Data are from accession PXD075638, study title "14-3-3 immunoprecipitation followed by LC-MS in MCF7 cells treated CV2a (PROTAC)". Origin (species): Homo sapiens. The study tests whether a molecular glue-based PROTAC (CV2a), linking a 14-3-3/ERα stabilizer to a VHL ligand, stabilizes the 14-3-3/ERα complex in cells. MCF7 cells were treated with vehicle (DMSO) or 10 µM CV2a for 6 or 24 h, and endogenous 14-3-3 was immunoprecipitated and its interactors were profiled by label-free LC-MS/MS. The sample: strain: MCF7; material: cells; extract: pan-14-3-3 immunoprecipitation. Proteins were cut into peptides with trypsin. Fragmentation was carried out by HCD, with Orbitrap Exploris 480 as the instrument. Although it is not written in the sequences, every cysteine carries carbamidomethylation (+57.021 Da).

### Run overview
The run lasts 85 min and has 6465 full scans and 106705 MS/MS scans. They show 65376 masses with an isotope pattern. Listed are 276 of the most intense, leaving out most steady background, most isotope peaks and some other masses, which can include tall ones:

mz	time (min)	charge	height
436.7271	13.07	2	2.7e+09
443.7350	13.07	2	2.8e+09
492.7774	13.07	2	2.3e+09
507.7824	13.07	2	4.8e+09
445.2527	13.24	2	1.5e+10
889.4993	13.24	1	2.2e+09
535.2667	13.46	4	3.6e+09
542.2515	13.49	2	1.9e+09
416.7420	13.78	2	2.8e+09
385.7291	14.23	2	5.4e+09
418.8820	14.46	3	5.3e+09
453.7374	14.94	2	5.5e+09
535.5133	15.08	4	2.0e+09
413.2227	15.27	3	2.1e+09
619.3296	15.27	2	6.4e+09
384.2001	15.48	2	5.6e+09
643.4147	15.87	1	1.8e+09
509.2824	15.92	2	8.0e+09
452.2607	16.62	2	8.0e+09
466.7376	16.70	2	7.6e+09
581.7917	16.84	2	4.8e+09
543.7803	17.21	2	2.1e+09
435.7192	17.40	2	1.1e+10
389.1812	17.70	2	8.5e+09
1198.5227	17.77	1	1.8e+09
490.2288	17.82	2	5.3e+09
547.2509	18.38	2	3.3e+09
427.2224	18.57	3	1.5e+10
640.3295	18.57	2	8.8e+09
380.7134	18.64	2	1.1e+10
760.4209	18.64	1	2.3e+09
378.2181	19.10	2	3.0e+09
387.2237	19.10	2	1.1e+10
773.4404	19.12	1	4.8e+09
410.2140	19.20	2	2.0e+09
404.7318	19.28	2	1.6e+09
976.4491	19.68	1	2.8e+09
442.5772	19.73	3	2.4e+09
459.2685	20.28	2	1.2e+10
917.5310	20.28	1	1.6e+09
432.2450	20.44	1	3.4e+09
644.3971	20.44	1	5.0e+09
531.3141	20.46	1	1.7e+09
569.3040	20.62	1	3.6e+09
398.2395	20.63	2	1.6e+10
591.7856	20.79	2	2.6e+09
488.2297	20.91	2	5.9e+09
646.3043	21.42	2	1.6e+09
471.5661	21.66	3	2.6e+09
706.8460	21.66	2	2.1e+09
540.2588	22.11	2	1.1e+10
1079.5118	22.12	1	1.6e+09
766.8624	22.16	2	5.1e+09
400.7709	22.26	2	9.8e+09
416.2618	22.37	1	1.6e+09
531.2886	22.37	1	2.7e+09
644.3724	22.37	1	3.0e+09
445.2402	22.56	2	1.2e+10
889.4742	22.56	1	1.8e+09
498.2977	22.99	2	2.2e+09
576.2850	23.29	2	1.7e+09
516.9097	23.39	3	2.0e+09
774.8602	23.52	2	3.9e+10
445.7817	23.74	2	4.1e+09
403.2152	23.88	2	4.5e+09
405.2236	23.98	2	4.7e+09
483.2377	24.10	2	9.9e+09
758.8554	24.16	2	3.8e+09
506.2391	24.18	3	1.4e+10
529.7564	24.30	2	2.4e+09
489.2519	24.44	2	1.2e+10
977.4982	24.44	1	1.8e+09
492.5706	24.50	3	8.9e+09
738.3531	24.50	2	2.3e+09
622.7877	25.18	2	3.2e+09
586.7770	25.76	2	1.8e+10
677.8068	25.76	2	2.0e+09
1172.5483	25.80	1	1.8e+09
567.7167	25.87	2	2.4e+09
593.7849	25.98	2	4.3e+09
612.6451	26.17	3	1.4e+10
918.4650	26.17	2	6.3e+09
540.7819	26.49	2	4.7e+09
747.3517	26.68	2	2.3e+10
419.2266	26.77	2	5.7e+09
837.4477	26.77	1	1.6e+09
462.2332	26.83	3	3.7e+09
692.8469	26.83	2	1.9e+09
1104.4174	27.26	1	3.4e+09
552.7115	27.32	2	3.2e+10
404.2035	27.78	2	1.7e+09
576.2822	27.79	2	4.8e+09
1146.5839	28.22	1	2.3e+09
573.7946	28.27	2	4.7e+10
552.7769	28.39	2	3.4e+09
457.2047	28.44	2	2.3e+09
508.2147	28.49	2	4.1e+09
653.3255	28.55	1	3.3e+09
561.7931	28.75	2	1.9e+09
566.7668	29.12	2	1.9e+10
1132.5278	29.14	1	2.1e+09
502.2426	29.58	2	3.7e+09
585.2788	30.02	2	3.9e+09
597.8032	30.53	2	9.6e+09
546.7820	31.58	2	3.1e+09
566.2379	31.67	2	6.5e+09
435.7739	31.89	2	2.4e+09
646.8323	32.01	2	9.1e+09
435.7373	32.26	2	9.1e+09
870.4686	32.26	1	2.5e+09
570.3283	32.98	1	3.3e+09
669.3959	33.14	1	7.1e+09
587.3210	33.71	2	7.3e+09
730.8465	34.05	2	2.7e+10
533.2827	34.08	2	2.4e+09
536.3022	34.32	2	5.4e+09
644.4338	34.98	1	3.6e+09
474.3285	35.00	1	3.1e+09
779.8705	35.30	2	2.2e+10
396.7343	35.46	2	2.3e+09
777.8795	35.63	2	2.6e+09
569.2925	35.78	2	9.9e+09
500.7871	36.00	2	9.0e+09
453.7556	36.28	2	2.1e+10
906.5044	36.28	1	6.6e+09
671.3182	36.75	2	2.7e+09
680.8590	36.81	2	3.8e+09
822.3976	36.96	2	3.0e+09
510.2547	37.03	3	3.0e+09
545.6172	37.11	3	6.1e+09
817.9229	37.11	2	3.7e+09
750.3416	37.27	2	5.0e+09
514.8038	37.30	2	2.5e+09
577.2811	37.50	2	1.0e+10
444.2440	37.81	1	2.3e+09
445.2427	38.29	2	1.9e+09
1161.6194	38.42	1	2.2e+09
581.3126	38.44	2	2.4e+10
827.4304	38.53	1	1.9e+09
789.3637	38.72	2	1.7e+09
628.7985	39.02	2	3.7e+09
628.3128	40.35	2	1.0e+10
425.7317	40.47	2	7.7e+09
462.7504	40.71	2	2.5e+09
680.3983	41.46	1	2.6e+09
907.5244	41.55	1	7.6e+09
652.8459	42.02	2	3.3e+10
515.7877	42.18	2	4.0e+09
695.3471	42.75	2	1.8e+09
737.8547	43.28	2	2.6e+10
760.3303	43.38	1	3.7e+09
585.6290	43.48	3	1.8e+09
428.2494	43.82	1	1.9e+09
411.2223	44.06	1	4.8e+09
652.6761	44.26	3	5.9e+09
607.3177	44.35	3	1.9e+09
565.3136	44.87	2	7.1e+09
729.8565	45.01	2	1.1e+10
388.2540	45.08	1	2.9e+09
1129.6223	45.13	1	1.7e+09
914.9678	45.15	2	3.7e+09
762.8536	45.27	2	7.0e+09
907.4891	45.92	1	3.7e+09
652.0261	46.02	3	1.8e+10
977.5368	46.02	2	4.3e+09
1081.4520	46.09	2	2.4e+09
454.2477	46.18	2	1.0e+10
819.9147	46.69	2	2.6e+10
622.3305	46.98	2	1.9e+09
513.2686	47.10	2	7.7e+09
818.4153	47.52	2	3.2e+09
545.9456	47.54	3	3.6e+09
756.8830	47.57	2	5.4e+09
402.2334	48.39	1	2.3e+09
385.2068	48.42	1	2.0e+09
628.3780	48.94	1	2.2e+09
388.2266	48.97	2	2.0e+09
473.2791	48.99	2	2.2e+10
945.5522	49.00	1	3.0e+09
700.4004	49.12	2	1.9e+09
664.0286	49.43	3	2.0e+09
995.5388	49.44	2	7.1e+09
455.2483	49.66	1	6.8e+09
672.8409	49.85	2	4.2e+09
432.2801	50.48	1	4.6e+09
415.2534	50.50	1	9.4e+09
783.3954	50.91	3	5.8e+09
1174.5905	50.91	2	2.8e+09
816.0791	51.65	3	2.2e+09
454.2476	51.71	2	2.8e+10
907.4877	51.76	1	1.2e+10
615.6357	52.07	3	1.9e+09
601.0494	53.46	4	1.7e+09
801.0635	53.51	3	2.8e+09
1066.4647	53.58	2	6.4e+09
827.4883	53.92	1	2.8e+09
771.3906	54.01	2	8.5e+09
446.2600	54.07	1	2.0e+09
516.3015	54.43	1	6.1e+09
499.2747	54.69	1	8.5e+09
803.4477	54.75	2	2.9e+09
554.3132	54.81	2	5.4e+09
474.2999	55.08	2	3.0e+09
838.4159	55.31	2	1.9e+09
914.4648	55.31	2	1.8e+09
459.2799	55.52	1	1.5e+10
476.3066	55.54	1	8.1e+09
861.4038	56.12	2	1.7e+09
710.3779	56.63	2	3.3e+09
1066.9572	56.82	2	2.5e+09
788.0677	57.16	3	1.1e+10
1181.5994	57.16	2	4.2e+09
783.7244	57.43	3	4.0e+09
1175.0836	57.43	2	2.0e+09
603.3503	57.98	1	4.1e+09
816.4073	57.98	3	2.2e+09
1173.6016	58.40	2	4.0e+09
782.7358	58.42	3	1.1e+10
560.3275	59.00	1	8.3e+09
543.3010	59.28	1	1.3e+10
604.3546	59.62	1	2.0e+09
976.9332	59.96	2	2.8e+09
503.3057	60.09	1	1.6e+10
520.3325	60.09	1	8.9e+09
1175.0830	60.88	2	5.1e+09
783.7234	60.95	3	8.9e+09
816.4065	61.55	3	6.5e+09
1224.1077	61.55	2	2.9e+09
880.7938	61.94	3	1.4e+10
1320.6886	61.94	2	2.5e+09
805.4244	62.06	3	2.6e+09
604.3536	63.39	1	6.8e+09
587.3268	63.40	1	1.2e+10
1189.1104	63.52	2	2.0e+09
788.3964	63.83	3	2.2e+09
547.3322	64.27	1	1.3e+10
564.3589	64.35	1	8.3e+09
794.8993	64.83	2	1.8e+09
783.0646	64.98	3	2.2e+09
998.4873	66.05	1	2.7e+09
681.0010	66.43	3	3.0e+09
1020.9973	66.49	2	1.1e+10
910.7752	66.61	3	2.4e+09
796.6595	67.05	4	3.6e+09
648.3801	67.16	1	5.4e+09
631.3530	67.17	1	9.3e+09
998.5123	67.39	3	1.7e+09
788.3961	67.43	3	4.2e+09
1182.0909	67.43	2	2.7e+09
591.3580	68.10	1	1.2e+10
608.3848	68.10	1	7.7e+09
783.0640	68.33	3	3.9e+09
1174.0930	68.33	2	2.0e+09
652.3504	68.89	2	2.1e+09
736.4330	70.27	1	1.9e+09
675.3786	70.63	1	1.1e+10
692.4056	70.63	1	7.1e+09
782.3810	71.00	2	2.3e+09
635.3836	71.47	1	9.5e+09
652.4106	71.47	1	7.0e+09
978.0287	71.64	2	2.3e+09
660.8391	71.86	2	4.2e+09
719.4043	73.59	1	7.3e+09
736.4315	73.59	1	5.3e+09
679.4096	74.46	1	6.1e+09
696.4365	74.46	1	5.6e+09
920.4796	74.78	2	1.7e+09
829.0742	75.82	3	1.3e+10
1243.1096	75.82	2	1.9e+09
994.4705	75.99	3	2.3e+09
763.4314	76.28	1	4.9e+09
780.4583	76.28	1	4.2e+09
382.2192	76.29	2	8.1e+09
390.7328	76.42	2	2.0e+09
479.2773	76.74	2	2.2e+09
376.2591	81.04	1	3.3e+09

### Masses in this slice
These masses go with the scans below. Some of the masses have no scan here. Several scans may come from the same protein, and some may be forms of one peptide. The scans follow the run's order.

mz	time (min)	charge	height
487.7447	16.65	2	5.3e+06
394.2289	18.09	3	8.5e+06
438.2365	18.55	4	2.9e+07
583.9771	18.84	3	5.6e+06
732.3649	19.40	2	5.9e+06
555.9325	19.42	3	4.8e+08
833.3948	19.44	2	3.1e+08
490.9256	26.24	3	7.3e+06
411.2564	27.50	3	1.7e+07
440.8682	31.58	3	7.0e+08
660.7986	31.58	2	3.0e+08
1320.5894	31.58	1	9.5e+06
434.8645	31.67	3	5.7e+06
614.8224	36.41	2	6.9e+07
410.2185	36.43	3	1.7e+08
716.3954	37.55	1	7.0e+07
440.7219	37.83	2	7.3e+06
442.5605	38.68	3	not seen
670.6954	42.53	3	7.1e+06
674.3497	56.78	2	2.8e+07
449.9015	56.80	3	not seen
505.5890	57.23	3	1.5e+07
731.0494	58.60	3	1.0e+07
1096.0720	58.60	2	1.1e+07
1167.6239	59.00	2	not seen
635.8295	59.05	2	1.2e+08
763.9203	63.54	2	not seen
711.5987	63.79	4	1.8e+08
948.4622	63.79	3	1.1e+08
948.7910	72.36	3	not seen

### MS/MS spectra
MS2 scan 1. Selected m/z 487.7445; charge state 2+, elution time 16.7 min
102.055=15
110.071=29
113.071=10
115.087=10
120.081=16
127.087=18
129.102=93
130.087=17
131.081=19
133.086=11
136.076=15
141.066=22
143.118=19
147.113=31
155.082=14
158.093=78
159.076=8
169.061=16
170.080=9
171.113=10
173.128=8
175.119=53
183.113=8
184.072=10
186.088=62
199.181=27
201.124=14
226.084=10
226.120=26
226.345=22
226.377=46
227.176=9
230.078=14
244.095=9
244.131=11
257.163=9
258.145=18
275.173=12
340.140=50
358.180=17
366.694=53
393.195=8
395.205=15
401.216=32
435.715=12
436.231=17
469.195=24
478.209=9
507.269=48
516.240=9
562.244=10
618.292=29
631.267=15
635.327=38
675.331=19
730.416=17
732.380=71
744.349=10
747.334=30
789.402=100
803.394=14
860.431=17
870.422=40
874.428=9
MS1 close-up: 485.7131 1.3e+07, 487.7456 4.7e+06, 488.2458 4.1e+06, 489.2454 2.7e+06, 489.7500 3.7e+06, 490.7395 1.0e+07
Proposed peptide: NAGPQANFR
Est. probability: 99%
From: SH3 and multiple ankyrin repeat domains protein 2 (SHANK2, Q9UPX8)
Matched peaks:
m/z 120.08: imm(F)
m/z 127.09: int. GP-CO
m/z 155.08: int. GP
m/z 158.09: a2
m/z 169.06: b2-NH3
m/z 175.12: y1
m/z 186.09: b2
m/z 226.08: b3-NH3
m/z 226.12: int. PQ
m/z 358.18: y6-NH3(2+)
m/z 366.69: y6(2+)
m/z 395.21: y7(2+)
m/z 436.23: y3
m/z 507.27: y4
m/z 635.33: y5
m/z 732.38: y6
m/z 789.40: y7
m/z 860.43: y8

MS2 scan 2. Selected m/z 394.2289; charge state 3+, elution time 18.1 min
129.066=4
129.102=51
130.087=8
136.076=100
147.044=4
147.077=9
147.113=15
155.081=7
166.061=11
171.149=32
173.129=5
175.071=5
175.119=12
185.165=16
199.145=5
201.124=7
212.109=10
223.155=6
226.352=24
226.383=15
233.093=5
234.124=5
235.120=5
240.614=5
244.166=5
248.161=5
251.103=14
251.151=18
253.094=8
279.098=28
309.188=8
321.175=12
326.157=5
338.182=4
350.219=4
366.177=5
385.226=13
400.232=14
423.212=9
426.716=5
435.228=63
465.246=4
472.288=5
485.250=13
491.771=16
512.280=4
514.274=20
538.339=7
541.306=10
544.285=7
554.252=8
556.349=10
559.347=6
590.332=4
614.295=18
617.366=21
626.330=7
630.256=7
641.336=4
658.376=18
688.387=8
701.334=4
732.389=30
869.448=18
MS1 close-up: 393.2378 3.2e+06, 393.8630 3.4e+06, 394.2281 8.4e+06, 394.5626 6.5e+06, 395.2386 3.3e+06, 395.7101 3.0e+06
Proposed peptide: VVIHDLQQTK
Est. probability: 99%
From: SH3 and multiple ankyrin repeat domains protein 2 (SHANK2, Q9UPX8)
Matched peaks:
m/z 129.10: y1-H2O
m/z 130.09: y1-NH3
m/z 147.11: y1
m/z 171.15: a2
m/z 199.15: b2
m/z 248.16: y2
m/z 309.19: y5(2+)
m/z 350.22: int. VIH
m/z 366.18: int. IHD
m/z 426.72: y7-NH3(2+)
m/z 435.23: y7(2+)
m/z 465.25: int. VIHD
m/z 491.77: y8(2+)
m/z 541.31: y9(2+)
m/z 617.37: y5
m/z 732.39: y6
m/z 869.45: y7

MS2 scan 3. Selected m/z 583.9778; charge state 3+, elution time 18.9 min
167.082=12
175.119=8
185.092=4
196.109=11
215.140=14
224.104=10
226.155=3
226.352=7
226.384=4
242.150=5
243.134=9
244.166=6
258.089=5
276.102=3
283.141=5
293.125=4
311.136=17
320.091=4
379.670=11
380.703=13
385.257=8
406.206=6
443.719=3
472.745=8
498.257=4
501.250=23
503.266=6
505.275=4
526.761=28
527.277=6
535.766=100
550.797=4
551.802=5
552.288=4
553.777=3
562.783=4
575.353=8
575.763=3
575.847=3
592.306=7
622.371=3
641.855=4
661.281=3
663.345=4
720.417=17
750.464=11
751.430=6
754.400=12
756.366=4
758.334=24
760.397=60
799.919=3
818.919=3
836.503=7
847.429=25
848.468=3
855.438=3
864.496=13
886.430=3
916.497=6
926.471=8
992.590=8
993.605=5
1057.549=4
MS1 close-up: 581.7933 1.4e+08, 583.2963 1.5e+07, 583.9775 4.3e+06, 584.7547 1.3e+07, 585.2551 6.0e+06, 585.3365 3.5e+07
Proposed peptide: IEPRGPTIKPCPPCK
Est. probability: 90%
Matched peaks:
m/z 215.14: a2
m/z 243.13: b2
m/z 379.67: y6(2+)
m/z 443.72: y7(2+)
m/z 501.25: y4
m/z 503.27: y13(3+)
m/z 661.28: y5
m/z 754.40: y13(2+)
m/z 758.33: y6
m/z 818.92: y14(2+)
m/z 836.50: a8
m/z 864.50: b8
m/z 886.43: y7
m/z 992.59: b9

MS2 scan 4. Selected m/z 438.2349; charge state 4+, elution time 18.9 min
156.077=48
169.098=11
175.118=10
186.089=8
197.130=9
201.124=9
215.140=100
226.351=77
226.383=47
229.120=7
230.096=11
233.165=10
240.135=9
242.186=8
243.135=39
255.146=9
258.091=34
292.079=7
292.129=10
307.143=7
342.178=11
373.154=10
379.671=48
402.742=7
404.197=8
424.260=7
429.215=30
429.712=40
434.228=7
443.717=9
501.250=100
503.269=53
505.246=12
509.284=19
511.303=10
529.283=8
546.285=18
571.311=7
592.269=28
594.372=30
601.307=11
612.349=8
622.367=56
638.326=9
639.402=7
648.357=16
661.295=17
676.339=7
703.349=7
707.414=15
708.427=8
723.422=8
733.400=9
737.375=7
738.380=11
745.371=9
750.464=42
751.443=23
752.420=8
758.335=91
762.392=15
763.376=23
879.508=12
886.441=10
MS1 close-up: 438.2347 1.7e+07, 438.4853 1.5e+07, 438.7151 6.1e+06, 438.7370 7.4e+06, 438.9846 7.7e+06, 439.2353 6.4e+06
Same neutral mass as scan 3, at another charge and at about the same time. The peaks in common include that scan's b2, y4, y6, y6(2+), y7(2+) and y13(3+).
Proposed peptide: IEPRGPTIKPCPPCK
Est. probability: 99%
Matched peaks:
m/z 215.14: a2
m/z 240.14: b4-NH3(2+)
m/z 243.14: b2
m/z 307.14: y2
m/z 379.67: y6(2+)
m/z 404.20: y3
m/z 443.72: y7(2+)
m/z 501.25: y4
m/z 503.27: y13(3+)
m/z 509.28: int. PRGPT
m/z 546.29: y14(3+)
m/z 622.37: int. PRGPTI
m/z 733.40: b7-H2O
m/z 758.34: y6

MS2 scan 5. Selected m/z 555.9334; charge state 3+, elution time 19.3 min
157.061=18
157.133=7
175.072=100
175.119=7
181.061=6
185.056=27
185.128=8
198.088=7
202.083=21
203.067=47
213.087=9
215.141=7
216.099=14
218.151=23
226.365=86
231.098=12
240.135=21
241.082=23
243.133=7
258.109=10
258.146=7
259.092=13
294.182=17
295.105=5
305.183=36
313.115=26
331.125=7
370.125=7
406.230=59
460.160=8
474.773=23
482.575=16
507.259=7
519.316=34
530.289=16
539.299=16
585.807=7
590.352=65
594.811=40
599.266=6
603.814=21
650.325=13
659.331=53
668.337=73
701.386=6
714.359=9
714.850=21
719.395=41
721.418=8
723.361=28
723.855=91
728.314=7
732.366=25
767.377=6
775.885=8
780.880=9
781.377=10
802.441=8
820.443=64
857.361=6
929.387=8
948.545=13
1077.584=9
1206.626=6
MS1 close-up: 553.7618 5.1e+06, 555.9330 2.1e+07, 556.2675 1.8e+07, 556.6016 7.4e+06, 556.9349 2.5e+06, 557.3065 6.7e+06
Proposed peptide: DSQEEEKTEALTSAK
Est. probability: 99%
From: Gelsolin (GSN, P06396)
Matched peaks:
m/z 157.13: int. AL-CO
m/z 175.07: a2
m/z 185.06: b2-H2O
m/z 185.13: int. AL
m/z 198.09: int. SQ-H2O
m/z 203.07: b2
m/z 213.09: int. TE-H2O
m/z 215.14: int. LT
m/z 216.10: int. SQ
m/z 218.15: y2
m/z 231.10: int. TE
m/z 240.14: int. EK-H2O
m/z 241.08: int. EE-H2O
m/z 258.11: int. QE
m/z 258.15: int. EK
m/z 259.09: int. EE
m/z 305.18: y3
m/z 313.12: b3-H2O
m/z 331.13: b3
m/z 406.23: y4
m/z 474.77: y9(2+)
m/z 519.32: y5
m/z 530.29: y10-H2O(2+)
m/z 539.30: y10(2+)
m/z 590.35: y6
m/z 594.81: y11-H2O(2+)
m/z 603.81: y11(2+)
m/z 659.33: y12-H2O(2+)
m/z 668.34: y12(2+)
m/z 701.39: y7-H2O
m/z 719.40: y7
m/z 723.36: y13-H2O(2+)
m/z 723.86: y13-NH3(2+)
m/z 732.37: y13(2+)
m/z 767.38: y14-NH3(2+)
m/z 775.89: y14(2+)
m/z 820.44: y8
m/z 929.39: b8-H2O
m/z 948.55: y9
m/z 1077.58: y10
m/z 1206.63: y11

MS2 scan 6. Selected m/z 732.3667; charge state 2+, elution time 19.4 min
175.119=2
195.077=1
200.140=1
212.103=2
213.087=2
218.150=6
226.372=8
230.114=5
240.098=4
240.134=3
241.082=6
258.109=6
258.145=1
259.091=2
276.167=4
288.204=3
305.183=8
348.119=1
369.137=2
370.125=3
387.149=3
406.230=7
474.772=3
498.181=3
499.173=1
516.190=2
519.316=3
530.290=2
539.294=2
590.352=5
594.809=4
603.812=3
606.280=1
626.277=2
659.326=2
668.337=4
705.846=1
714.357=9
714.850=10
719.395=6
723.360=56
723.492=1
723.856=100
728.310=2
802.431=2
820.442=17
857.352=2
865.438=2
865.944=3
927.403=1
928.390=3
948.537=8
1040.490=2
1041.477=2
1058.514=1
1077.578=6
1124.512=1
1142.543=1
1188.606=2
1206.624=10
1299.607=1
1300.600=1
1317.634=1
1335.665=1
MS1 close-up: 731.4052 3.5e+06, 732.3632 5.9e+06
Against scan 5, the neutral mass is about 202.06 Da lighter. The two peak together, so the shorter may have broken off the longer in the ion source. Shared peaks include that scan's y8, y9, y9(2+), y10, y10(2+), y11, y11(2+) and y12(2+).
Proposed peptide: QEEEKTEALTSAK
Est. probability: 99%
From: Gelsolin (GSN, P06396)
Matched peaks:
m/z 200.14: y2-H2O
m/z 218.15: y2
m/z 230.11: a2
m/z 240.10: b2-H2O
m/z 240.13: int. EK-H2O
m/z 241.08: b2-NH3
m/z 258.11: b2
m/z 258.15: int. EK
m/z 259.09: int. EE
m/z 305.18: y3
m/z 369.14: b3-H2O
m/z 370.13: b3-NH3
m/z 387.15: b3
m/z 406.23: y4
m/z 474.77: y9(2+)
m/z 498.18: b4-H2O
m/z 516.19: b4
m/z 519.32: y5
m/z 530.29: y10-H2O(2+)
m/z 539.29: y10(2+)
m/z 590.35: y6
m/z 594.81: y11-H2O(2+)
m/z 603.81: y11(2+)
m/z 626.28: b5-H2O
m/z 659.33: y12-H2O(2+)
m/z 668.34: y12(2+)
m/z 719.40: y7
m/z 723.36: precursor-H2O(2+)
m/z 723.86: precursor-NH3(2+)
m/z 728.31: b6-NH3
m/z 802.43: y8-H2O
m/z 820.44: y8
m/z 857.35: b7-NH3
m/z 927.40: b8-H2O
m/z 928.39: b8-NH3
m/z 948.54: y9
m/z 1040.49: b9-H2O
m/z 1041.48: b9-NH3
m/z 1077.58: y10
m/z 1188.61: y11-H2O
m/z 1206.62: y11
m/z 1299.61: b12-H2O
m/z 1300.60: b12-NH3
m/z 1335.67: y12

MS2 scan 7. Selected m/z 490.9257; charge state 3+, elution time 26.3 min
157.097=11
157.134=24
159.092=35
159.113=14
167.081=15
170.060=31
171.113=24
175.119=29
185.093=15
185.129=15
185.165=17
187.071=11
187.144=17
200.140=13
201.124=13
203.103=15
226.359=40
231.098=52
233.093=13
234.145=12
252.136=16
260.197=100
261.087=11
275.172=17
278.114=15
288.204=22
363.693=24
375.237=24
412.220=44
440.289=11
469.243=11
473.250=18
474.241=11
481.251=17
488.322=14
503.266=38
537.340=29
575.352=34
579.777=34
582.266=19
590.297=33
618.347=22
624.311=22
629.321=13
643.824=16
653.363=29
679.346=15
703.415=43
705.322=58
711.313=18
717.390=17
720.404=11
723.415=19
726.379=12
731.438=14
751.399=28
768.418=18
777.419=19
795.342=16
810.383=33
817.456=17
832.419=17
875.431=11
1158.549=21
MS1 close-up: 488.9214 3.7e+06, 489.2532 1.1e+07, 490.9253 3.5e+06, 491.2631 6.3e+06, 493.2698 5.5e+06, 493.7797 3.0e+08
Proposed peptide: LAKPGEGLDSPMGAK
Est. probability: 99%
From: SH3 and multiple ankyrin repeat domains protein 2 (SHANK2, Q9UPX8)
Matched peaks:
m/z 157.13: a2
m/z 185.13: b2
m/z 200.14: y2-H2O
m/z 201.12: y2-NH3
m/z 252.14: y5(2+)
m/z 275.17: y3
m/z 412.22: int. KPGE
m/z 503.27: y5
m/z 579.78: y12(2+)
m/z 590.30: y6
m/z 643.82: y13(2+)
m/z 653.36: b7
m/z 679.35: y14(2+)
m/z 705.32: y7
m/z 875.43: y9
m/z 1158.55: y12
Another precursor seems to contribute: YNQSISLR [z=2] - y1 175.12, b2 278.11, y2 288.20, y3 375.24, y4 488.32, y5 575.35, y6 703.42, y7 817.46

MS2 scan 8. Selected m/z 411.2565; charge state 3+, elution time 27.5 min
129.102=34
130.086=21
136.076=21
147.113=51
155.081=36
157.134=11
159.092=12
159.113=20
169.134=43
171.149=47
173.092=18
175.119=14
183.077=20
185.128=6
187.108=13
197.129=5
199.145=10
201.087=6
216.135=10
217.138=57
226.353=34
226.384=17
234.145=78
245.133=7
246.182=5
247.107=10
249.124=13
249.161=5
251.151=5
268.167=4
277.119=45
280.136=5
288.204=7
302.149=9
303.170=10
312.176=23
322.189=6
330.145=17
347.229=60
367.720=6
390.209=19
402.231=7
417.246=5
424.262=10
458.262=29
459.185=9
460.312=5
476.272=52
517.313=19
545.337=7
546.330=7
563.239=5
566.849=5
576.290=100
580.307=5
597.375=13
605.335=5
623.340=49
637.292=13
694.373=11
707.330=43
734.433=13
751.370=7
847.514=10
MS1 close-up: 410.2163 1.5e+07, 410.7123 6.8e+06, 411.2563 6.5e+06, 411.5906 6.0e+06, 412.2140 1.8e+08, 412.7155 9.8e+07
Proposed peptide: VVSVLHHLSIK
Est. probability: 98%
From: Liprin-beta-1 (PPFIBP1, Q86W92)
Matched peaks:
m/z 129.10: y1-H2O
m/z 130.09: y1-NH3
m/z 147.11: y1
m/z 171.15: a2
m/z 199.15: b2
m/z 268.17: b3-H2O
m/z 347.23: y3
m/z 367.72: y6(2+)
m/z 424.26: y7(2+)
m/z 460.31: y4
m/z 517.31: y9(2+)
m/z 566.85: y10(2+)
m/z 597.38: y5
m/z 734.43: y6
m/z 847.51: y7

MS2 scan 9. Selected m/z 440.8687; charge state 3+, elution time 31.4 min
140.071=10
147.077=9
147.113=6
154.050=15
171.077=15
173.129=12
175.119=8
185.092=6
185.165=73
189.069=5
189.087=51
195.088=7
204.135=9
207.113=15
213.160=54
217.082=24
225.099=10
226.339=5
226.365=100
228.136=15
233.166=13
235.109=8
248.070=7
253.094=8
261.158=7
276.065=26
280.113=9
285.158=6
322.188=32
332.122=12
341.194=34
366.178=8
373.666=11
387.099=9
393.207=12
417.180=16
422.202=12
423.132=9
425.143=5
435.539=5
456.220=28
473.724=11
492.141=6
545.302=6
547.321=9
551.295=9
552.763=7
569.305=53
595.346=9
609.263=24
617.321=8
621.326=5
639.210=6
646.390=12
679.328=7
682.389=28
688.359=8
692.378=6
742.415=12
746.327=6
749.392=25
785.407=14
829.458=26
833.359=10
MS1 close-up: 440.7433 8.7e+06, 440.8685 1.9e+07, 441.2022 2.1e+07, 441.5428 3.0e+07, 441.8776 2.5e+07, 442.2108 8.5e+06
Proposed peptide: SEDCFILDHGK
Est. probability: 99%
From: Gelsolin (GSN, P06396)
Matched peaks:
m/z 147.11: y1
m/z 189.09: a2
m/z 204.14: y2
m/z 217.08: b2
m/z 285.16: y5(2+)
m/z 341.19: y3
m/z 366.18: int. LDH
m/z 423.13: int. DCF
m/z 456.22: y4
m/z 492.14: b4
m/z 551.30: y5-H2O
m/z 552.76: y9(2+)
m/z 569.31: y5
m/z 639.21: b5
m/z 682.39: y6
m/z 829.46: y7

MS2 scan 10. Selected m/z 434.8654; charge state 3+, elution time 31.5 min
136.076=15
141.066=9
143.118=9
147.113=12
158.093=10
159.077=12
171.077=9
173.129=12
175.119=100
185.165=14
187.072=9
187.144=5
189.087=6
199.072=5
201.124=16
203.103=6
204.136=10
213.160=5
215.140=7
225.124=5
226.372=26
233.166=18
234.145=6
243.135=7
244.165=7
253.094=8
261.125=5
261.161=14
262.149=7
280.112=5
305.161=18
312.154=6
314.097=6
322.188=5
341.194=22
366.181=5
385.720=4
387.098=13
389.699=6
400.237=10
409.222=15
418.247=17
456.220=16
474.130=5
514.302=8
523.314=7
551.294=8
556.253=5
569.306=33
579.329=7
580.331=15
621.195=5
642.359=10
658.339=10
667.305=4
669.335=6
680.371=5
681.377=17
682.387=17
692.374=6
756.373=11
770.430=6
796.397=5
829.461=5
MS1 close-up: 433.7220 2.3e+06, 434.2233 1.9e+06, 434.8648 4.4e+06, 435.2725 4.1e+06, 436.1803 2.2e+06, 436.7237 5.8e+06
Proposed peptide: S(-h2o)EDCFILDHGK
Est. probability: 50%
Competing matches: SE(-h2o)DCFILDHGK - 35%; SED(-h2o)CFILDHGK - 10%
From: Gelsolin (GSN, P06396)
Matched peaks, taking the likeliest candidate:
m/z 147.11: y1
m/z 171.08: a2
m/z 199.07: b2
m/z 204.14: y2
m/z 314.10: b3
m/z 341.19: y3
m/z 366.18: int. LDH
m/z 456.22: y4
m/z 474.13: b4
m/z 551.29: y5-H2O
m/z 569.31: y5
m/z 621.20: b5
m/z 682.39: y6
m/z 829.46: y7

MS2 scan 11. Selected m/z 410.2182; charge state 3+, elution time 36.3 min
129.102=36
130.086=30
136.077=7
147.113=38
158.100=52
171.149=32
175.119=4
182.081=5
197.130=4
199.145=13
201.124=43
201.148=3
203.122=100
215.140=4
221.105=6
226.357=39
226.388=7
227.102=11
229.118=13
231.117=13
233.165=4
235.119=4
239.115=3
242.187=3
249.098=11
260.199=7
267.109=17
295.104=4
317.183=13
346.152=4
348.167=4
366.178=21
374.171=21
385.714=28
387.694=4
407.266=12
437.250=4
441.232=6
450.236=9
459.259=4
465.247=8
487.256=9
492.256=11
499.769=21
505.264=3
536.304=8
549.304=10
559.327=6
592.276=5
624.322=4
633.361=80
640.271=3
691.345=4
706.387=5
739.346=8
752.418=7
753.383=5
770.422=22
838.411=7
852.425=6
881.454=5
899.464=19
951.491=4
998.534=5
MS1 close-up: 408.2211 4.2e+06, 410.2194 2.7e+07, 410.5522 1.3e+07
Proposed peptide: MVVEHPEFLK
Est. probability: 99%
From: Gelsolin (GSN, P06396)
Matched peaks:
m/z 129.10: y1-H2O
m/z 130.09: y1-NH3
m/z 147.11: y1
m/z 171.15: int. VV-CO
m/z 199.15: int. VV
m/z 201.12: int. VE-CO
m/z 203.12: a2
m/z 227.10: int. PE
m/z 229.12: int. VE
m/z 231.12: b2
m/z 235.12: int. HP
m/z 239.12: int. EH-CO
m/z 242.19: y2-H2O
m/z 249.10: int. EH-H2O
m/z 260.20: y2
m/z 267.11: int. EH
m/z 317.18: y5(2+)
m/z 348.17: int. VEH-H2O
m/z 366.18: int. VEH
m/z 374.17: int. PEF
m/z 385.71: y6(2+)
m/z 407.27: y3
m/z 441.23: y7-H2O(2+)
m/z 450.24: y7(2+)
m/z 465.25: int. VVEH
m/z 487.26: int. PEFL
m/z 499.77: y8(2+)
m/z 536.30: y4
m/z 549.30: y9(2+)
m/z 633.36: y5
m/z 770.42: y6
m/z 881.45: y7-H2O
m/z 899.46: y7
m/z 998.53: y8

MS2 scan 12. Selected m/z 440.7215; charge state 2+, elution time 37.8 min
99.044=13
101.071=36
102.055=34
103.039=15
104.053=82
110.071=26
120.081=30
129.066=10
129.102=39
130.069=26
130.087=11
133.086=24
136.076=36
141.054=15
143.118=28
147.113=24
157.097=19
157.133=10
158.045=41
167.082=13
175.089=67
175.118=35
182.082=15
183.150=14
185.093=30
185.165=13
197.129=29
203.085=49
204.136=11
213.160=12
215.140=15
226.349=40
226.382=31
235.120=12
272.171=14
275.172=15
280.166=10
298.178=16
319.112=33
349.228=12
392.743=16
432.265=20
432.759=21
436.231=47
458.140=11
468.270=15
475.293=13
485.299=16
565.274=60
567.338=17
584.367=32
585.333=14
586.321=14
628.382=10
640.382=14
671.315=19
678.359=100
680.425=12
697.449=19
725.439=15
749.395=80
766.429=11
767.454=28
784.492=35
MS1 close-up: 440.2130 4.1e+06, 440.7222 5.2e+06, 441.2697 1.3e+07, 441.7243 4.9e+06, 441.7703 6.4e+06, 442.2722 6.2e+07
Proposed peptide: MALEFNR
Est. probability: 99%
From: TNFAIP3-interacting protein 1 (TNIP1, Q15025)
Matched peaks:
m/z 102.06: imm(E)
m/z 104.05: imm(M)
m/z 120.08: imm(F)
m/z 175.09: a2
m/z 175.12: y1
m/z 203.09: b2
m/z 436.23: y3
m/z 565.27: y4
m/z 678.36: y5
m/z 749.40: y6

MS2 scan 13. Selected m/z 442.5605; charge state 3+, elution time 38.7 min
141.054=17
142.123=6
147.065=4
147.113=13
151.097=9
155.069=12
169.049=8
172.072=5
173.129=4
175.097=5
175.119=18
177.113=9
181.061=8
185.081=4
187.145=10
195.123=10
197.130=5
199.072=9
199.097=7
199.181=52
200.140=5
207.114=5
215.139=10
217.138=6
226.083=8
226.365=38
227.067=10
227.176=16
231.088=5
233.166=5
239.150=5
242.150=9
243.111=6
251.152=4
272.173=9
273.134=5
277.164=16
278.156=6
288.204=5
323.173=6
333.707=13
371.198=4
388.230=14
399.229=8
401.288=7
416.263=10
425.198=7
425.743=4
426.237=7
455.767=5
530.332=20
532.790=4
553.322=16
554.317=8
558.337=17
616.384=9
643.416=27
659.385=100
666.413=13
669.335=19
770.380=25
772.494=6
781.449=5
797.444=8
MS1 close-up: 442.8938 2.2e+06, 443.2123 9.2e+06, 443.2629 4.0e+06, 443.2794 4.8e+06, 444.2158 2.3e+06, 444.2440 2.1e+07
Proposed peptide: EDGNLMLHLQR
Est. probability: 99%
From: TNFAIP3-interacting protein 1 (TNIP1, Q15025)
Matched peaks:
m/z 175.12: y1
m/z 227.07: b2-H2O
m/z 277.16: y4(2+)
m/z 333.71: y5(2+)
m/z 399.23: y6(2+)
m/z 416.26: y3
m/z 455.77: y7(2+)
m/z 532.79: y9-NH3(2+)
m/z 553.32: y4
m/z 666.41: y5
m/z 797.44: y6

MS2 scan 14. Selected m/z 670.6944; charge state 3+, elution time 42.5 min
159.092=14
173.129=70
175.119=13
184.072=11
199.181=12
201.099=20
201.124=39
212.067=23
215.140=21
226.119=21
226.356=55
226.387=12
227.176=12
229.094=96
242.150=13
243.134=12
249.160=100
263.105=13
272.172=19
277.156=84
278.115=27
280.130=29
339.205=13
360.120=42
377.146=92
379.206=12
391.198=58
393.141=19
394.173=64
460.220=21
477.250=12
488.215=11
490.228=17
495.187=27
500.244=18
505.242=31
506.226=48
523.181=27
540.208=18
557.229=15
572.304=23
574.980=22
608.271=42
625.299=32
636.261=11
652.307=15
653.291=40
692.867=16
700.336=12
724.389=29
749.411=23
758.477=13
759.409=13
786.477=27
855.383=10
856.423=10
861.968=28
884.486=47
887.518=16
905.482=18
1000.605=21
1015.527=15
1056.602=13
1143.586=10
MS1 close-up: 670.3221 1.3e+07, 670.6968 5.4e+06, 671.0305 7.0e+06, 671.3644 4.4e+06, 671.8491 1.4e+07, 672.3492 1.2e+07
Proposed peptide: SLSPQLLQQMPSKPEGAAK
Est. probability: 90%
From: SH3 and multiple ankyrin repeat domains protein 2 (SHANK2, Q9UPX8)
Matched peaks:
m/z 173.13: a2
m/z 201.12: b2
m/z 572.30: y6
m/z 574.98: y16(3+)
m/z 692.87: y13(2+)
m/z 749.41: y14(2+)
m/z 759.41: b14-H2O(2+)
m/z 861.97: y16(2+)
m/z 884.49: y9
m/z 905.48: y17(2+)
m/z 1015.53: y10
m/z 1143.59: y11

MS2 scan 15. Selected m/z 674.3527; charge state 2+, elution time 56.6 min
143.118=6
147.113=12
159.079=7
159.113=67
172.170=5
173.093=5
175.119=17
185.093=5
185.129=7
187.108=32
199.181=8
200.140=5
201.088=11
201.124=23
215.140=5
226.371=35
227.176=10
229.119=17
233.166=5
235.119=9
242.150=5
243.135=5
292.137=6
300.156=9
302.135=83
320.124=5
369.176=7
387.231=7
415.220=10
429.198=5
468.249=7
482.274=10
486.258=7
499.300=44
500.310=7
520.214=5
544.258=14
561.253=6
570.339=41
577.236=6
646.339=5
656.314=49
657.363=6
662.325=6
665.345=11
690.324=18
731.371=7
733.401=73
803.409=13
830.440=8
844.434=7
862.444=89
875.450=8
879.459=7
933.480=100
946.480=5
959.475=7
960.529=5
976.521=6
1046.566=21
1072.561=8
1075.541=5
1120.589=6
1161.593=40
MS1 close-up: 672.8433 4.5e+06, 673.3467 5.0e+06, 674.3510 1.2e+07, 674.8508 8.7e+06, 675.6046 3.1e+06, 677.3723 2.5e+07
Proposed peptide: SVDLAEYAPNLR
Est. probability: 99%
From: Liprin-beta-1 (PPFIBP1, Q86W92) (or a close relative)
Matched peaks:
m/z 159.11: a2
m/z 173.09: int. AE-CO
m/z 175.12: y1
m/z 185.13: int. LA
m/z 187.11: b2
m/z 201.09: int. AE
m/z 201.12: int. DL-CO
m/z 229.12: int. DL
m/z 300.16: int. DLA
m/z 302.14: b3
m/z 415.22: b4
m/z 429.20: int. DLAE
m/z 468.25: b5-H2O
m/z 482.27: y4-NH3
m/z 486.26: b5
m/z 499.30: y4
m/z 570.34: y5
m/z 665.35: precursor-H2O(2+)
m/z 733.40: y6
m/z 844.43: y7-H2O
m/z 862.44: y7
m/z 933.48: y8
m/z 1046.57: y9
m/z 1161.59: y10

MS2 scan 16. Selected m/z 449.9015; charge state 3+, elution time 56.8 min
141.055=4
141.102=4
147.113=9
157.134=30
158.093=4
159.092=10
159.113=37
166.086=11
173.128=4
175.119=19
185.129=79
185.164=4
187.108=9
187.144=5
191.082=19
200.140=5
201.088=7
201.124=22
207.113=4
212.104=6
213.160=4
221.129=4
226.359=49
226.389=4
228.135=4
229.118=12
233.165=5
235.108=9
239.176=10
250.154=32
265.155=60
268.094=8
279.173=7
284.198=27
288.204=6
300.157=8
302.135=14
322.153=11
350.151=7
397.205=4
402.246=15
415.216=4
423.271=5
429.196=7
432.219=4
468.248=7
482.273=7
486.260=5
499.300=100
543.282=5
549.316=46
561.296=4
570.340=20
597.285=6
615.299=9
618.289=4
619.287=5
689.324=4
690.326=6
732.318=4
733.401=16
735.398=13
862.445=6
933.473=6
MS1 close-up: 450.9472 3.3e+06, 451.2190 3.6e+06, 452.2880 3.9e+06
The same neutral mass as scan 15, at another charge and at about the same time. Shared peaks include scan 15's b4, b5, y1, y4, y5, y6, y7 and y8.
Proposed peptide: SVDLAEYAPNLR
Est. probability: 99%
From: Liprin-beta-1 (PPFIBP1, Q86W92) (or a close relative)
Matched peaks:
m/z 158.09: y1-NH3
m/z 159.11: a2
m/z 175.12: y1
m/z 187.11: b2
m/z 250.15: y4(2+)
m/z 288.20: y2
m/z 300.16: int. DLA
m/z 302.14: b3
m/z 397.21: b4-H2O
m/z 402.25: y3
m/z 415.22: b4
m/z 429.20: int. DLAE
m/z 468.25: b5-H2O
m/z 482.27: y4-NH3
m/z 486.26: b5
m/z 499.30: y4
m/z 570.34: y5
m/z 597.29: b6-H2O
m/z 615.30: b6
m/z 733.40: y6
m/z 862.45: y7
m/z 933.47: y8

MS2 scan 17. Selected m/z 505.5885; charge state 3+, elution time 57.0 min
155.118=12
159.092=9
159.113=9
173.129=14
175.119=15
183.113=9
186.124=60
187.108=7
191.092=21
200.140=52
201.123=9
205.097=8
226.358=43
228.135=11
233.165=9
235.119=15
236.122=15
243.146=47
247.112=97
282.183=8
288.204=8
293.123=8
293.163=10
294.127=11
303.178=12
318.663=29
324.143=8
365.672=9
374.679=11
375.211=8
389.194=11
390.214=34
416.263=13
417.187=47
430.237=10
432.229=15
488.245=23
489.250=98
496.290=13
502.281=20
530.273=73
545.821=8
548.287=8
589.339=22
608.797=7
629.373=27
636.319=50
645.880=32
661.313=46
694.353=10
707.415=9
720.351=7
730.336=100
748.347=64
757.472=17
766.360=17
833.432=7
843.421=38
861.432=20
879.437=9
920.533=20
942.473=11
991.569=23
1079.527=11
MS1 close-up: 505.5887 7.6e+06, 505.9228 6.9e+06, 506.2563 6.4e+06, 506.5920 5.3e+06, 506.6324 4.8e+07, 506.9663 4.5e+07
Proposed peptide: EPAHLMSLFGGKPM
Est. probability: 99%
From: Gelsolin (GSN, P06396)
Matched peaks:
m/z 243.15: int. GGK
m/z 247.11: y2
m/z 318.66: y6(2+)
m/z 374.68: b7-H2O(2+)
m/z 375.21: y3
m/z 390.21: int. FGGK
m/z 417.19: b4-H2O
m/z 432.23: y4
m/z 489.25: y5
m/z 530.27: b5-H2O
m/z 548.29: b5
m/z 636.32: y6
m/z 661.31: b6-H2O
m/z 748.35: b7-H2O
m/z 766.36: b7
m/z 861.43: b8-H2O
m/z 879.44: b8

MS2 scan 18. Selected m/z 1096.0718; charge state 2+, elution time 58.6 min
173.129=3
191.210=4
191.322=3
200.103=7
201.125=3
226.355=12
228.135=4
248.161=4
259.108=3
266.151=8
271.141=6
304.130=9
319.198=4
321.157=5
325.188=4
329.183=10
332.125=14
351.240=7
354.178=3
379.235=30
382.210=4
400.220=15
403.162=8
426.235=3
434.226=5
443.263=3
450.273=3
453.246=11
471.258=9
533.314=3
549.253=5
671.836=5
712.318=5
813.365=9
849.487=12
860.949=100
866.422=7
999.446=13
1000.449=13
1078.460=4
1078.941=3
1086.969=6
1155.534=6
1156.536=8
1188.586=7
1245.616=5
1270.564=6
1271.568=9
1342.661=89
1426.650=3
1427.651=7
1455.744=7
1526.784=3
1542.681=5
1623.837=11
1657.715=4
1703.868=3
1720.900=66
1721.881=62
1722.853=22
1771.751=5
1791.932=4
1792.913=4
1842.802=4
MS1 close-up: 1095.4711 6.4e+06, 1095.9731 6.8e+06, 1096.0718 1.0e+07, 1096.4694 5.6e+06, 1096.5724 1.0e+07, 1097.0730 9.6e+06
Proposed peptide: TVQAAPPALPGPPGAPVNMYSR
Est. probability: 99%
From: Protein transport protein Sec16A (SEC16A, O15027)
Matched peaks:
m/z 173.13: a2
m/z 200.10: int. QA
m/z 201.13: b2
m/z 228.14: int. VQ
m/z 266.15: int. APP
m/z 271.14: int. QAA
m/z 325.19: int. GAPV
m/z 329.18: b3
m/z 379.24: int. PPAL
m/z 382.21: b4-H2O
m/z 400.22: b4
m/z 443.26: a5
m/z 453.25: b5-H2O
m/z 471.26: b5
m/z 533.31: int. PPALPG
m/z 671.84: y13(2+)
m/z 849.49: b9
m/z 860.95: y17(2+)
m/z 866.42: y7
m/z 1188.59: y11
m/z 1245.62: y12
m/z 1342.66: y13
m/z 1455.74: y14
m/z 1526.78: y15
m/z 1623.84: y16
m/z 1703.87: y17-NH3
m/z 1720.90: y17
m/z 1791.93: y18

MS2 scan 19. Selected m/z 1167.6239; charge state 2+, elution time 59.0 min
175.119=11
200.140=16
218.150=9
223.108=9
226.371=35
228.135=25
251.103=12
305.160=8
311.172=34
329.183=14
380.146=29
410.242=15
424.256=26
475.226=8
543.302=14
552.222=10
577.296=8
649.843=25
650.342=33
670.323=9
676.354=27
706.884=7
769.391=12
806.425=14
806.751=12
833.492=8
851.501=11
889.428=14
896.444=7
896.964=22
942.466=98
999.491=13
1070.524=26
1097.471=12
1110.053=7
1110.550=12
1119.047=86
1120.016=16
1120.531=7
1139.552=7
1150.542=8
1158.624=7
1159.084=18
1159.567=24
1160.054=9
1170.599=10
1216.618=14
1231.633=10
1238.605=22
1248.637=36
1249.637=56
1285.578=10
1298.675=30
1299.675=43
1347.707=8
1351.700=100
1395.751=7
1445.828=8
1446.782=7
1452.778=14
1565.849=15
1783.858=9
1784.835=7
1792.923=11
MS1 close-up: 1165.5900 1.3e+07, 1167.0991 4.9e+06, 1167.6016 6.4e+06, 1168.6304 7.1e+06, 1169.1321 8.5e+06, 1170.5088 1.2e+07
Proposed peptide: PEAMLQVLGPKPALPAGTEDTAK
Est. probability: 90%
From: Gelsolin (GSN, P06396)
Matched peaks:
m/z 200.14: y2-H2O
m/z 218.15: y2
m/z 577.30: y12-NH3(2+)
m/z 649.84: y13(2+)
m/z 650.34: y13(2+) isotope
m/z 670.32: b6
m/z 769.39: b7
m/z 889.43: y9
m/z 1158.62: precursor-H2O(2+)
m/z 1170.60: y12
m/z 1298.68: y13
m/z 1299.68: y13 isotope
m/z 1395.75: y14
m/z 1445.83: b14
m/z 1452.78: y15
m/z 1565.85: y16

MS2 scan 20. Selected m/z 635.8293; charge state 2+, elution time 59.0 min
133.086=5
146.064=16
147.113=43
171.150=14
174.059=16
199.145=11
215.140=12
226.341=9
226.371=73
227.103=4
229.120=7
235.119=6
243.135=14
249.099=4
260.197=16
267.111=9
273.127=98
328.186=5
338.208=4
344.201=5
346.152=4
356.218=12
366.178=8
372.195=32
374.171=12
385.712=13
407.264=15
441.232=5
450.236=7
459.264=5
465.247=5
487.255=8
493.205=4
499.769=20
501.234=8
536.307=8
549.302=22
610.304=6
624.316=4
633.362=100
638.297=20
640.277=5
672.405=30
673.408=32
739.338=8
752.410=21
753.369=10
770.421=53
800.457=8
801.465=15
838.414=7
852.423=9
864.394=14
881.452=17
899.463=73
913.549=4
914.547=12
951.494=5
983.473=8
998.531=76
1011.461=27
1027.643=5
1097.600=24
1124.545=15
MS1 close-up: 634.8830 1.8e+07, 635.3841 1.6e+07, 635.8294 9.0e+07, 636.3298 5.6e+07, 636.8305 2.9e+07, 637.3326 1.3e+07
Compared with scan 11, this peptide measures about 42.01 Da heavier. The peaks in common include scan 11's y5, y6, y6(2+), y7, y7(2+), y8, y8(2+) and y9(2+). Shifted by that mass: that scan's b2 to 273.13.
Proposed peptide: (ac)-MVVEHPEFLK
Est. probability: 99%
From: Gelsolin (GSN, P06396)
Matched peaks:
m/z 146.06: a1
m/z 147.11: y1
m/z 171.15: int. VV-CO
m/z 174.06: b1
m/z 199.15: int. VV
m/z 227.10: int. PE
m/z 229.12: int. VE
m/z 235.12: int. HP
m/z 249.10: int. EH-H2O
m/z 260.20: y2
m/z 267.11: int. EH
m/z 273.13: b2
m/z 328.19: int. VVE
m/z 344.20: a3
m/z 366.18: int. VEH
m/z 372.20: b3
m/z 374.17: int. PEF
m/z 385.71: y6(2+)
m/z 407.26: y3
m/z 441.23: y7-H2O(2+)
m/z 450.24: y7(2+)
m/z 465.25: int. VVEH
m/z 487.26: int. PEFL
m/z 493.21: int. EHPE
m/z 499.77: y8(2+)
m/z 501.23: b4
m/z 536.31: y4
m/z 549.30: y9(2+)
m/z 610.30: a5
m/z 633.36: y5
m/z 638.30: b5
m/z 752.41: y6-H2O
m/z 770.42: y6
m/z 864.39: b7
m/z 881.45: y7-H2O
m/z 899.46: y7
m/z 983.47: a8
m/z 998.53: y8
m/z 1011.46: b8
m/z 1097.60: y9
m/z 1124.55: b9

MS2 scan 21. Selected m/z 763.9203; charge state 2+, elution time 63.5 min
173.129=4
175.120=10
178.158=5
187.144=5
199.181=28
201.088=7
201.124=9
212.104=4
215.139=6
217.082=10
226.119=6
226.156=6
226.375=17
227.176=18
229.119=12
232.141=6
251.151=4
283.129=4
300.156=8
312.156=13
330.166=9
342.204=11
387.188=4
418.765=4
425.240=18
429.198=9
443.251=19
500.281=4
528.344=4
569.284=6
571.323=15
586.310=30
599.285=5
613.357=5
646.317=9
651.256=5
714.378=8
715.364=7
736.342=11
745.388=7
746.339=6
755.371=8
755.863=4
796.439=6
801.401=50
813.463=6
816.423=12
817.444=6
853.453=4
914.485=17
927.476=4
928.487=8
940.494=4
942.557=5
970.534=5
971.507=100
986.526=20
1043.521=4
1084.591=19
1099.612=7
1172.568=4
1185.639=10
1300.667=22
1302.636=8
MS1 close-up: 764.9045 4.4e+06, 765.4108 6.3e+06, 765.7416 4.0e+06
Proposed peptide: LLDTIGISQPQWR
Est. probability: 99%
From: Multifunctional protein CAD (CAD, P27708)
Matched peaks:
m/z 173.13: int. IS-CO
m/z 175.12: y1
m/z 187.14: int. TI-CO
m/z 199.18: a2
m/z 201.12: int. IS
m/z 215.14: int. TI
m/z 217.08: int. DT
m/z 226.12: int. QP
m/z 227.18: b2
m/z 229.12: int. LD
m/z 312.16: int. LDT-H2O
m/z 330.17: int. LDT
m/z 342.20: b3
m/z 387.19: int. DTIG
m/z 425.24: b4-H2O
m/z 443.25: b4
m/z 569.28: y4-NH3
m/z 586.31: y4
m/z 613.36: b6
m/z 801.40: y6
m/z 914.49: y7
m/z 971.51: y8
m/z 1084.59: y9
m/z 1185.64: y10
m/z 1300.67: y11

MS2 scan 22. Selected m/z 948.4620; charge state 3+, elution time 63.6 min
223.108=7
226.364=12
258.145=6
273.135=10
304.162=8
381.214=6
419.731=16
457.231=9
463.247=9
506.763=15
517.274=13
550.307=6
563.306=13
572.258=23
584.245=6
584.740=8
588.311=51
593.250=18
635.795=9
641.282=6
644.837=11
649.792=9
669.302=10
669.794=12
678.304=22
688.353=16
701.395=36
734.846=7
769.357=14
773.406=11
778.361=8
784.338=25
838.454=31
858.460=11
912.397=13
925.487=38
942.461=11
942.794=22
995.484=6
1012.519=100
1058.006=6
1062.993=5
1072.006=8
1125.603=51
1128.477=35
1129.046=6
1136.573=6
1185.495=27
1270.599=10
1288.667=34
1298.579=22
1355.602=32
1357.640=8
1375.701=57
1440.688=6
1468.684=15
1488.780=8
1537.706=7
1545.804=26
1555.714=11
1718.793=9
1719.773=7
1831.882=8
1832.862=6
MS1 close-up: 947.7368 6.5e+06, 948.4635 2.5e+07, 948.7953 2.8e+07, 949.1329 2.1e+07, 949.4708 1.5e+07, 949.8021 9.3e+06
Proposed peptide: NWRDPDQTDGLGLSYLSSHIANVER
Est. probability: 99%
From: Gelsolin (GSN, P06396)
Matched peaks:
m/z 258.15: int. GLS
m/z 273.14: a2
m/z 304.16: y2
m/z 419.73: y7(2+)
m/z 457.23: b3
m/z 463.25: y8(2+)
m/z 506.76: y9(2+)
m/z 517.27: y4
m/z 563.31: y10(2+)
m/z 572.26: b4
m/z 584.25: b10-H2O(2+)
m/z 584.74: b10-NH3(2+)
m/z 588.31: y5
m/z 593.25: b10(2+)
m/z 641.28: b11-NH3(2+)
m/z 644.84: y11(2+)
m/z 649.79: b11(2+)
m/z 669.79: b12-NH3(2+)
m/z 678.30: b12(2+)
m/z 688.35: y12(2+)
m/z 701.40: y6
m/z 734.85: b13(2+)
m/z 769.36: b14-H2O(2+)
m/z 773.41: y14(2+)
m/z 778.36: b14(2+)
m/z 784.34: b6
m/z 838.45: y7
m/z 858.46: y16(2+)
m/z 912.40: b7
m/z 925.49: y8
m/z 942.46: precursor-H2O(3+)
m/z 942.79: precursor-NH3(3+)
m/z 995.48: y9-NH3
m/z 1012.52: y9
m/z 1062.99: b19-H2O(2+)
m/z 1072.01: b19(2+)
m/z 1125.60: y10
m/z 1128.48: b9
m/z 1136.57: y21(2+)
m/z 1185.50: b10
m/z 1288.67: y11
m/z 1298.58: b11
m/z 1355.60: b12
m/z 1375.70: y12
m/z 1440.69: a13
m/z 1468.68: b13
m/z 1488.78: y13
m/z 1537.71: b14-H2O
m/z 1545.80: y14
m/z 1555.71: b14
m/z 1718.79: b15

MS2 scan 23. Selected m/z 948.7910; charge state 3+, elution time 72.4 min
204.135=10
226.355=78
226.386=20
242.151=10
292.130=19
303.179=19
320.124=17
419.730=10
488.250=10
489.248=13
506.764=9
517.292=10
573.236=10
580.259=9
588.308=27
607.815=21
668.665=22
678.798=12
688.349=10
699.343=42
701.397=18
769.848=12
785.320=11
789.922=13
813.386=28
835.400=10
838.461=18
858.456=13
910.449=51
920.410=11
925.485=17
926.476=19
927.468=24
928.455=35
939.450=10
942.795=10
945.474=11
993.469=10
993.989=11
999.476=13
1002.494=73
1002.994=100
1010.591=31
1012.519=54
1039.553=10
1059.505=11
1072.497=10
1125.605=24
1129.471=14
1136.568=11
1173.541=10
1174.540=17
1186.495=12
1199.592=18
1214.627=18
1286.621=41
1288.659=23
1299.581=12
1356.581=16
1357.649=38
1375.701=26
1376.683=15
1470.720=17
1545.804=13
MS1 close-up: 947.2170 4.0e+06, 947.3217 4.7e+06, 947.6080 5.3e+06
Compared with scan 22, the neutral mass is about 0.99 Da heavier. The peaks in common include scan 22's y9(2+), y10, y11, y12, y12(2+), y14, y16(2+) and y21(2+). Shifted by that mass: that scan's b4 to 573.24, b6 to 785.32, b9 to 1129.47, b10 to 1186.50, b11 to 1299.58.
Proposed peptide: N(deam)WRDPDQTDGLGLSYLSSHIANVER
Est. probability: 95%
From: Gelsolin (GSN, P06396)
Matched peaks:
m/z 419.73: y7(2+)
m/z 506.76: y9(2+)
m/z 573.24: b4
m/z 588.31: y5
m/z 678.80: b12(2+)
m/z 688.35: y12(2+)
m/z 701.40: y6
m/z 769.85: b14-H2O(2+)
m/z 785.32: b6
m/z 838.46: y7
m/z 858.46: y16(2+)
m/z 910.45: y24(3+)
m/z 925.49: y8
m/z 942.80: precursor-H2O(3+)
m/z 1012.52: y9
m/z 1072.50: b19(2+)
m/z 1125.61: y10
m/z 1129.47: b9
m/z 1136.57: y21(2+)
m/z 1186.50: b10
m/z 1288.66: y11
m/z 1299.58: b11
m/z 1356.58: b12
m/z 1375.70: y12
m/z 1545.80: y14

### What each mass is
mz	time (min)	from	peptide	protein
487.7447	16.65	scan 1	NAGPQANFR	SHANK2
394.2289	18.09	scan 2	VVIHDLQQTK	SHANK2
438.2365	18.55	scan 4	IEPRGPTIKPCPPCK	-
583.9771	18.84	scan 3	IEPRGPTIKPCPPCK	-
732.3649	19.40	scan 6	QEEEKTEALTSAK	GSN
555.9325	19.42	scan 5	DSQEEEKTEALTSAK	GSN
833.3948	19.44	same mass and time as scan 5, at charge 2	DSQEEEKTEALTSAK	GSN
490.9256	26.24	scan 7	LAKPGEGLDSPMGAK	SHANK2
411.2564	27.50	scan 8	VVSVLHHLSIK	PPFIBP1
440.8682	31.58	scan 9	SEDCFILDHGK	GSN
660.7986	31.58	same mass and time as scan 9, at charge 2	SEDCFILDHGK	GSN
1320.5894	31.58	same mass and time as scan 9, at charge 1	SEDCFILDHGK	GSN
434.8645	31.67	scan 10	S(-h2o)EDCFILDHGK (site uncertain)	GSN
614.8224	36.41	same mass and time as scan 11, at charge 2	MVVEHPEFLK	GSN
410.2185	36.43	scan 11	MVVEHPEFLK	GSN
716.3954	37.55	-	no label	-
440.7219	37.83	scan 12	MALEFNR	TNIP1
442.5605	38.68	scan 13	EDGNLMLHLQR	TNIP1
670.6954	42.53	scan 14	SLSPQLLQQMPSKPEGAAK	SHANK2
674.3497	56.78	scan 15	SVDLAEYAPNLR	PPFIBP1 (or a close relative)
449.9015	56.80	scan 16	SVDLAEYAPNLR	PPFIBP1 (or a close relative)
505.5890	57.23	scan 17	EPAHLMSLFGGKPM	GSN
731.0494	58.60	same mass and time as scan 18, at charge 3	TVQAAPPALPGPPGAPVNMYSR	SEC16A
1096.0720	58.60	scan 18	TVQAAPPALPGPPGAPVNMYSR	SEC16A
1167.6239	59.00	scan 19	PEAMLQVLGPKPALPAGTEDTAK	GSN
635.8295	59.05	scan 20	(ac)-MVVEHPEFLK	GSN
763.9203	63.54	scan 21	LLDTIGISQPQWR	CAD
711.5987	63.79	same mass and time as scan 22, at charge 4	NWRDPDQTDGLGLSYLSSHIANVER	GSN
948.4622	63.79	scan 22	NWRDPDQTDGLGLSYLSSHIANVER	GSN
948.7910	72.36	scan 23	N(deam)WRDPDQTDGLGLSYLSSHIANVER	GSN

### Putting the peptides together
- Scans 1, 2, 7 and 14: 4 peptides of SH3 and multiple ankyrin repeat domains protein 2 (SHANK2, Q9UPX8). These scans cover residues 61-70, 444-462, 970-978 and 1639-1653 of its 1849 residues.
- Scans 5, 6, 9, 10, 11, 17, 19, 20, 22 and 23: 7 peptides of Gelsolin (GSN, P06396). These scans cover residues 52-61, 267-289, 328-338, 395-419, 531-544 and 714-728 of its 782 residues.
- Scans 8, 15 and 16: 2 peptides of Liprin-beta-1 (PPFIBP1, Q86W92). These scans cover residues 763-773 and 818-829 of its 1011 residues. 1 of the peptides could also come from a close relative.
- Scans 12 and 13: 2 peptides of TNFAIP3-interacting protein 1 (TNIP1, Q15025). These scans cover residues 153-163 and 187-193 of its 636 residues.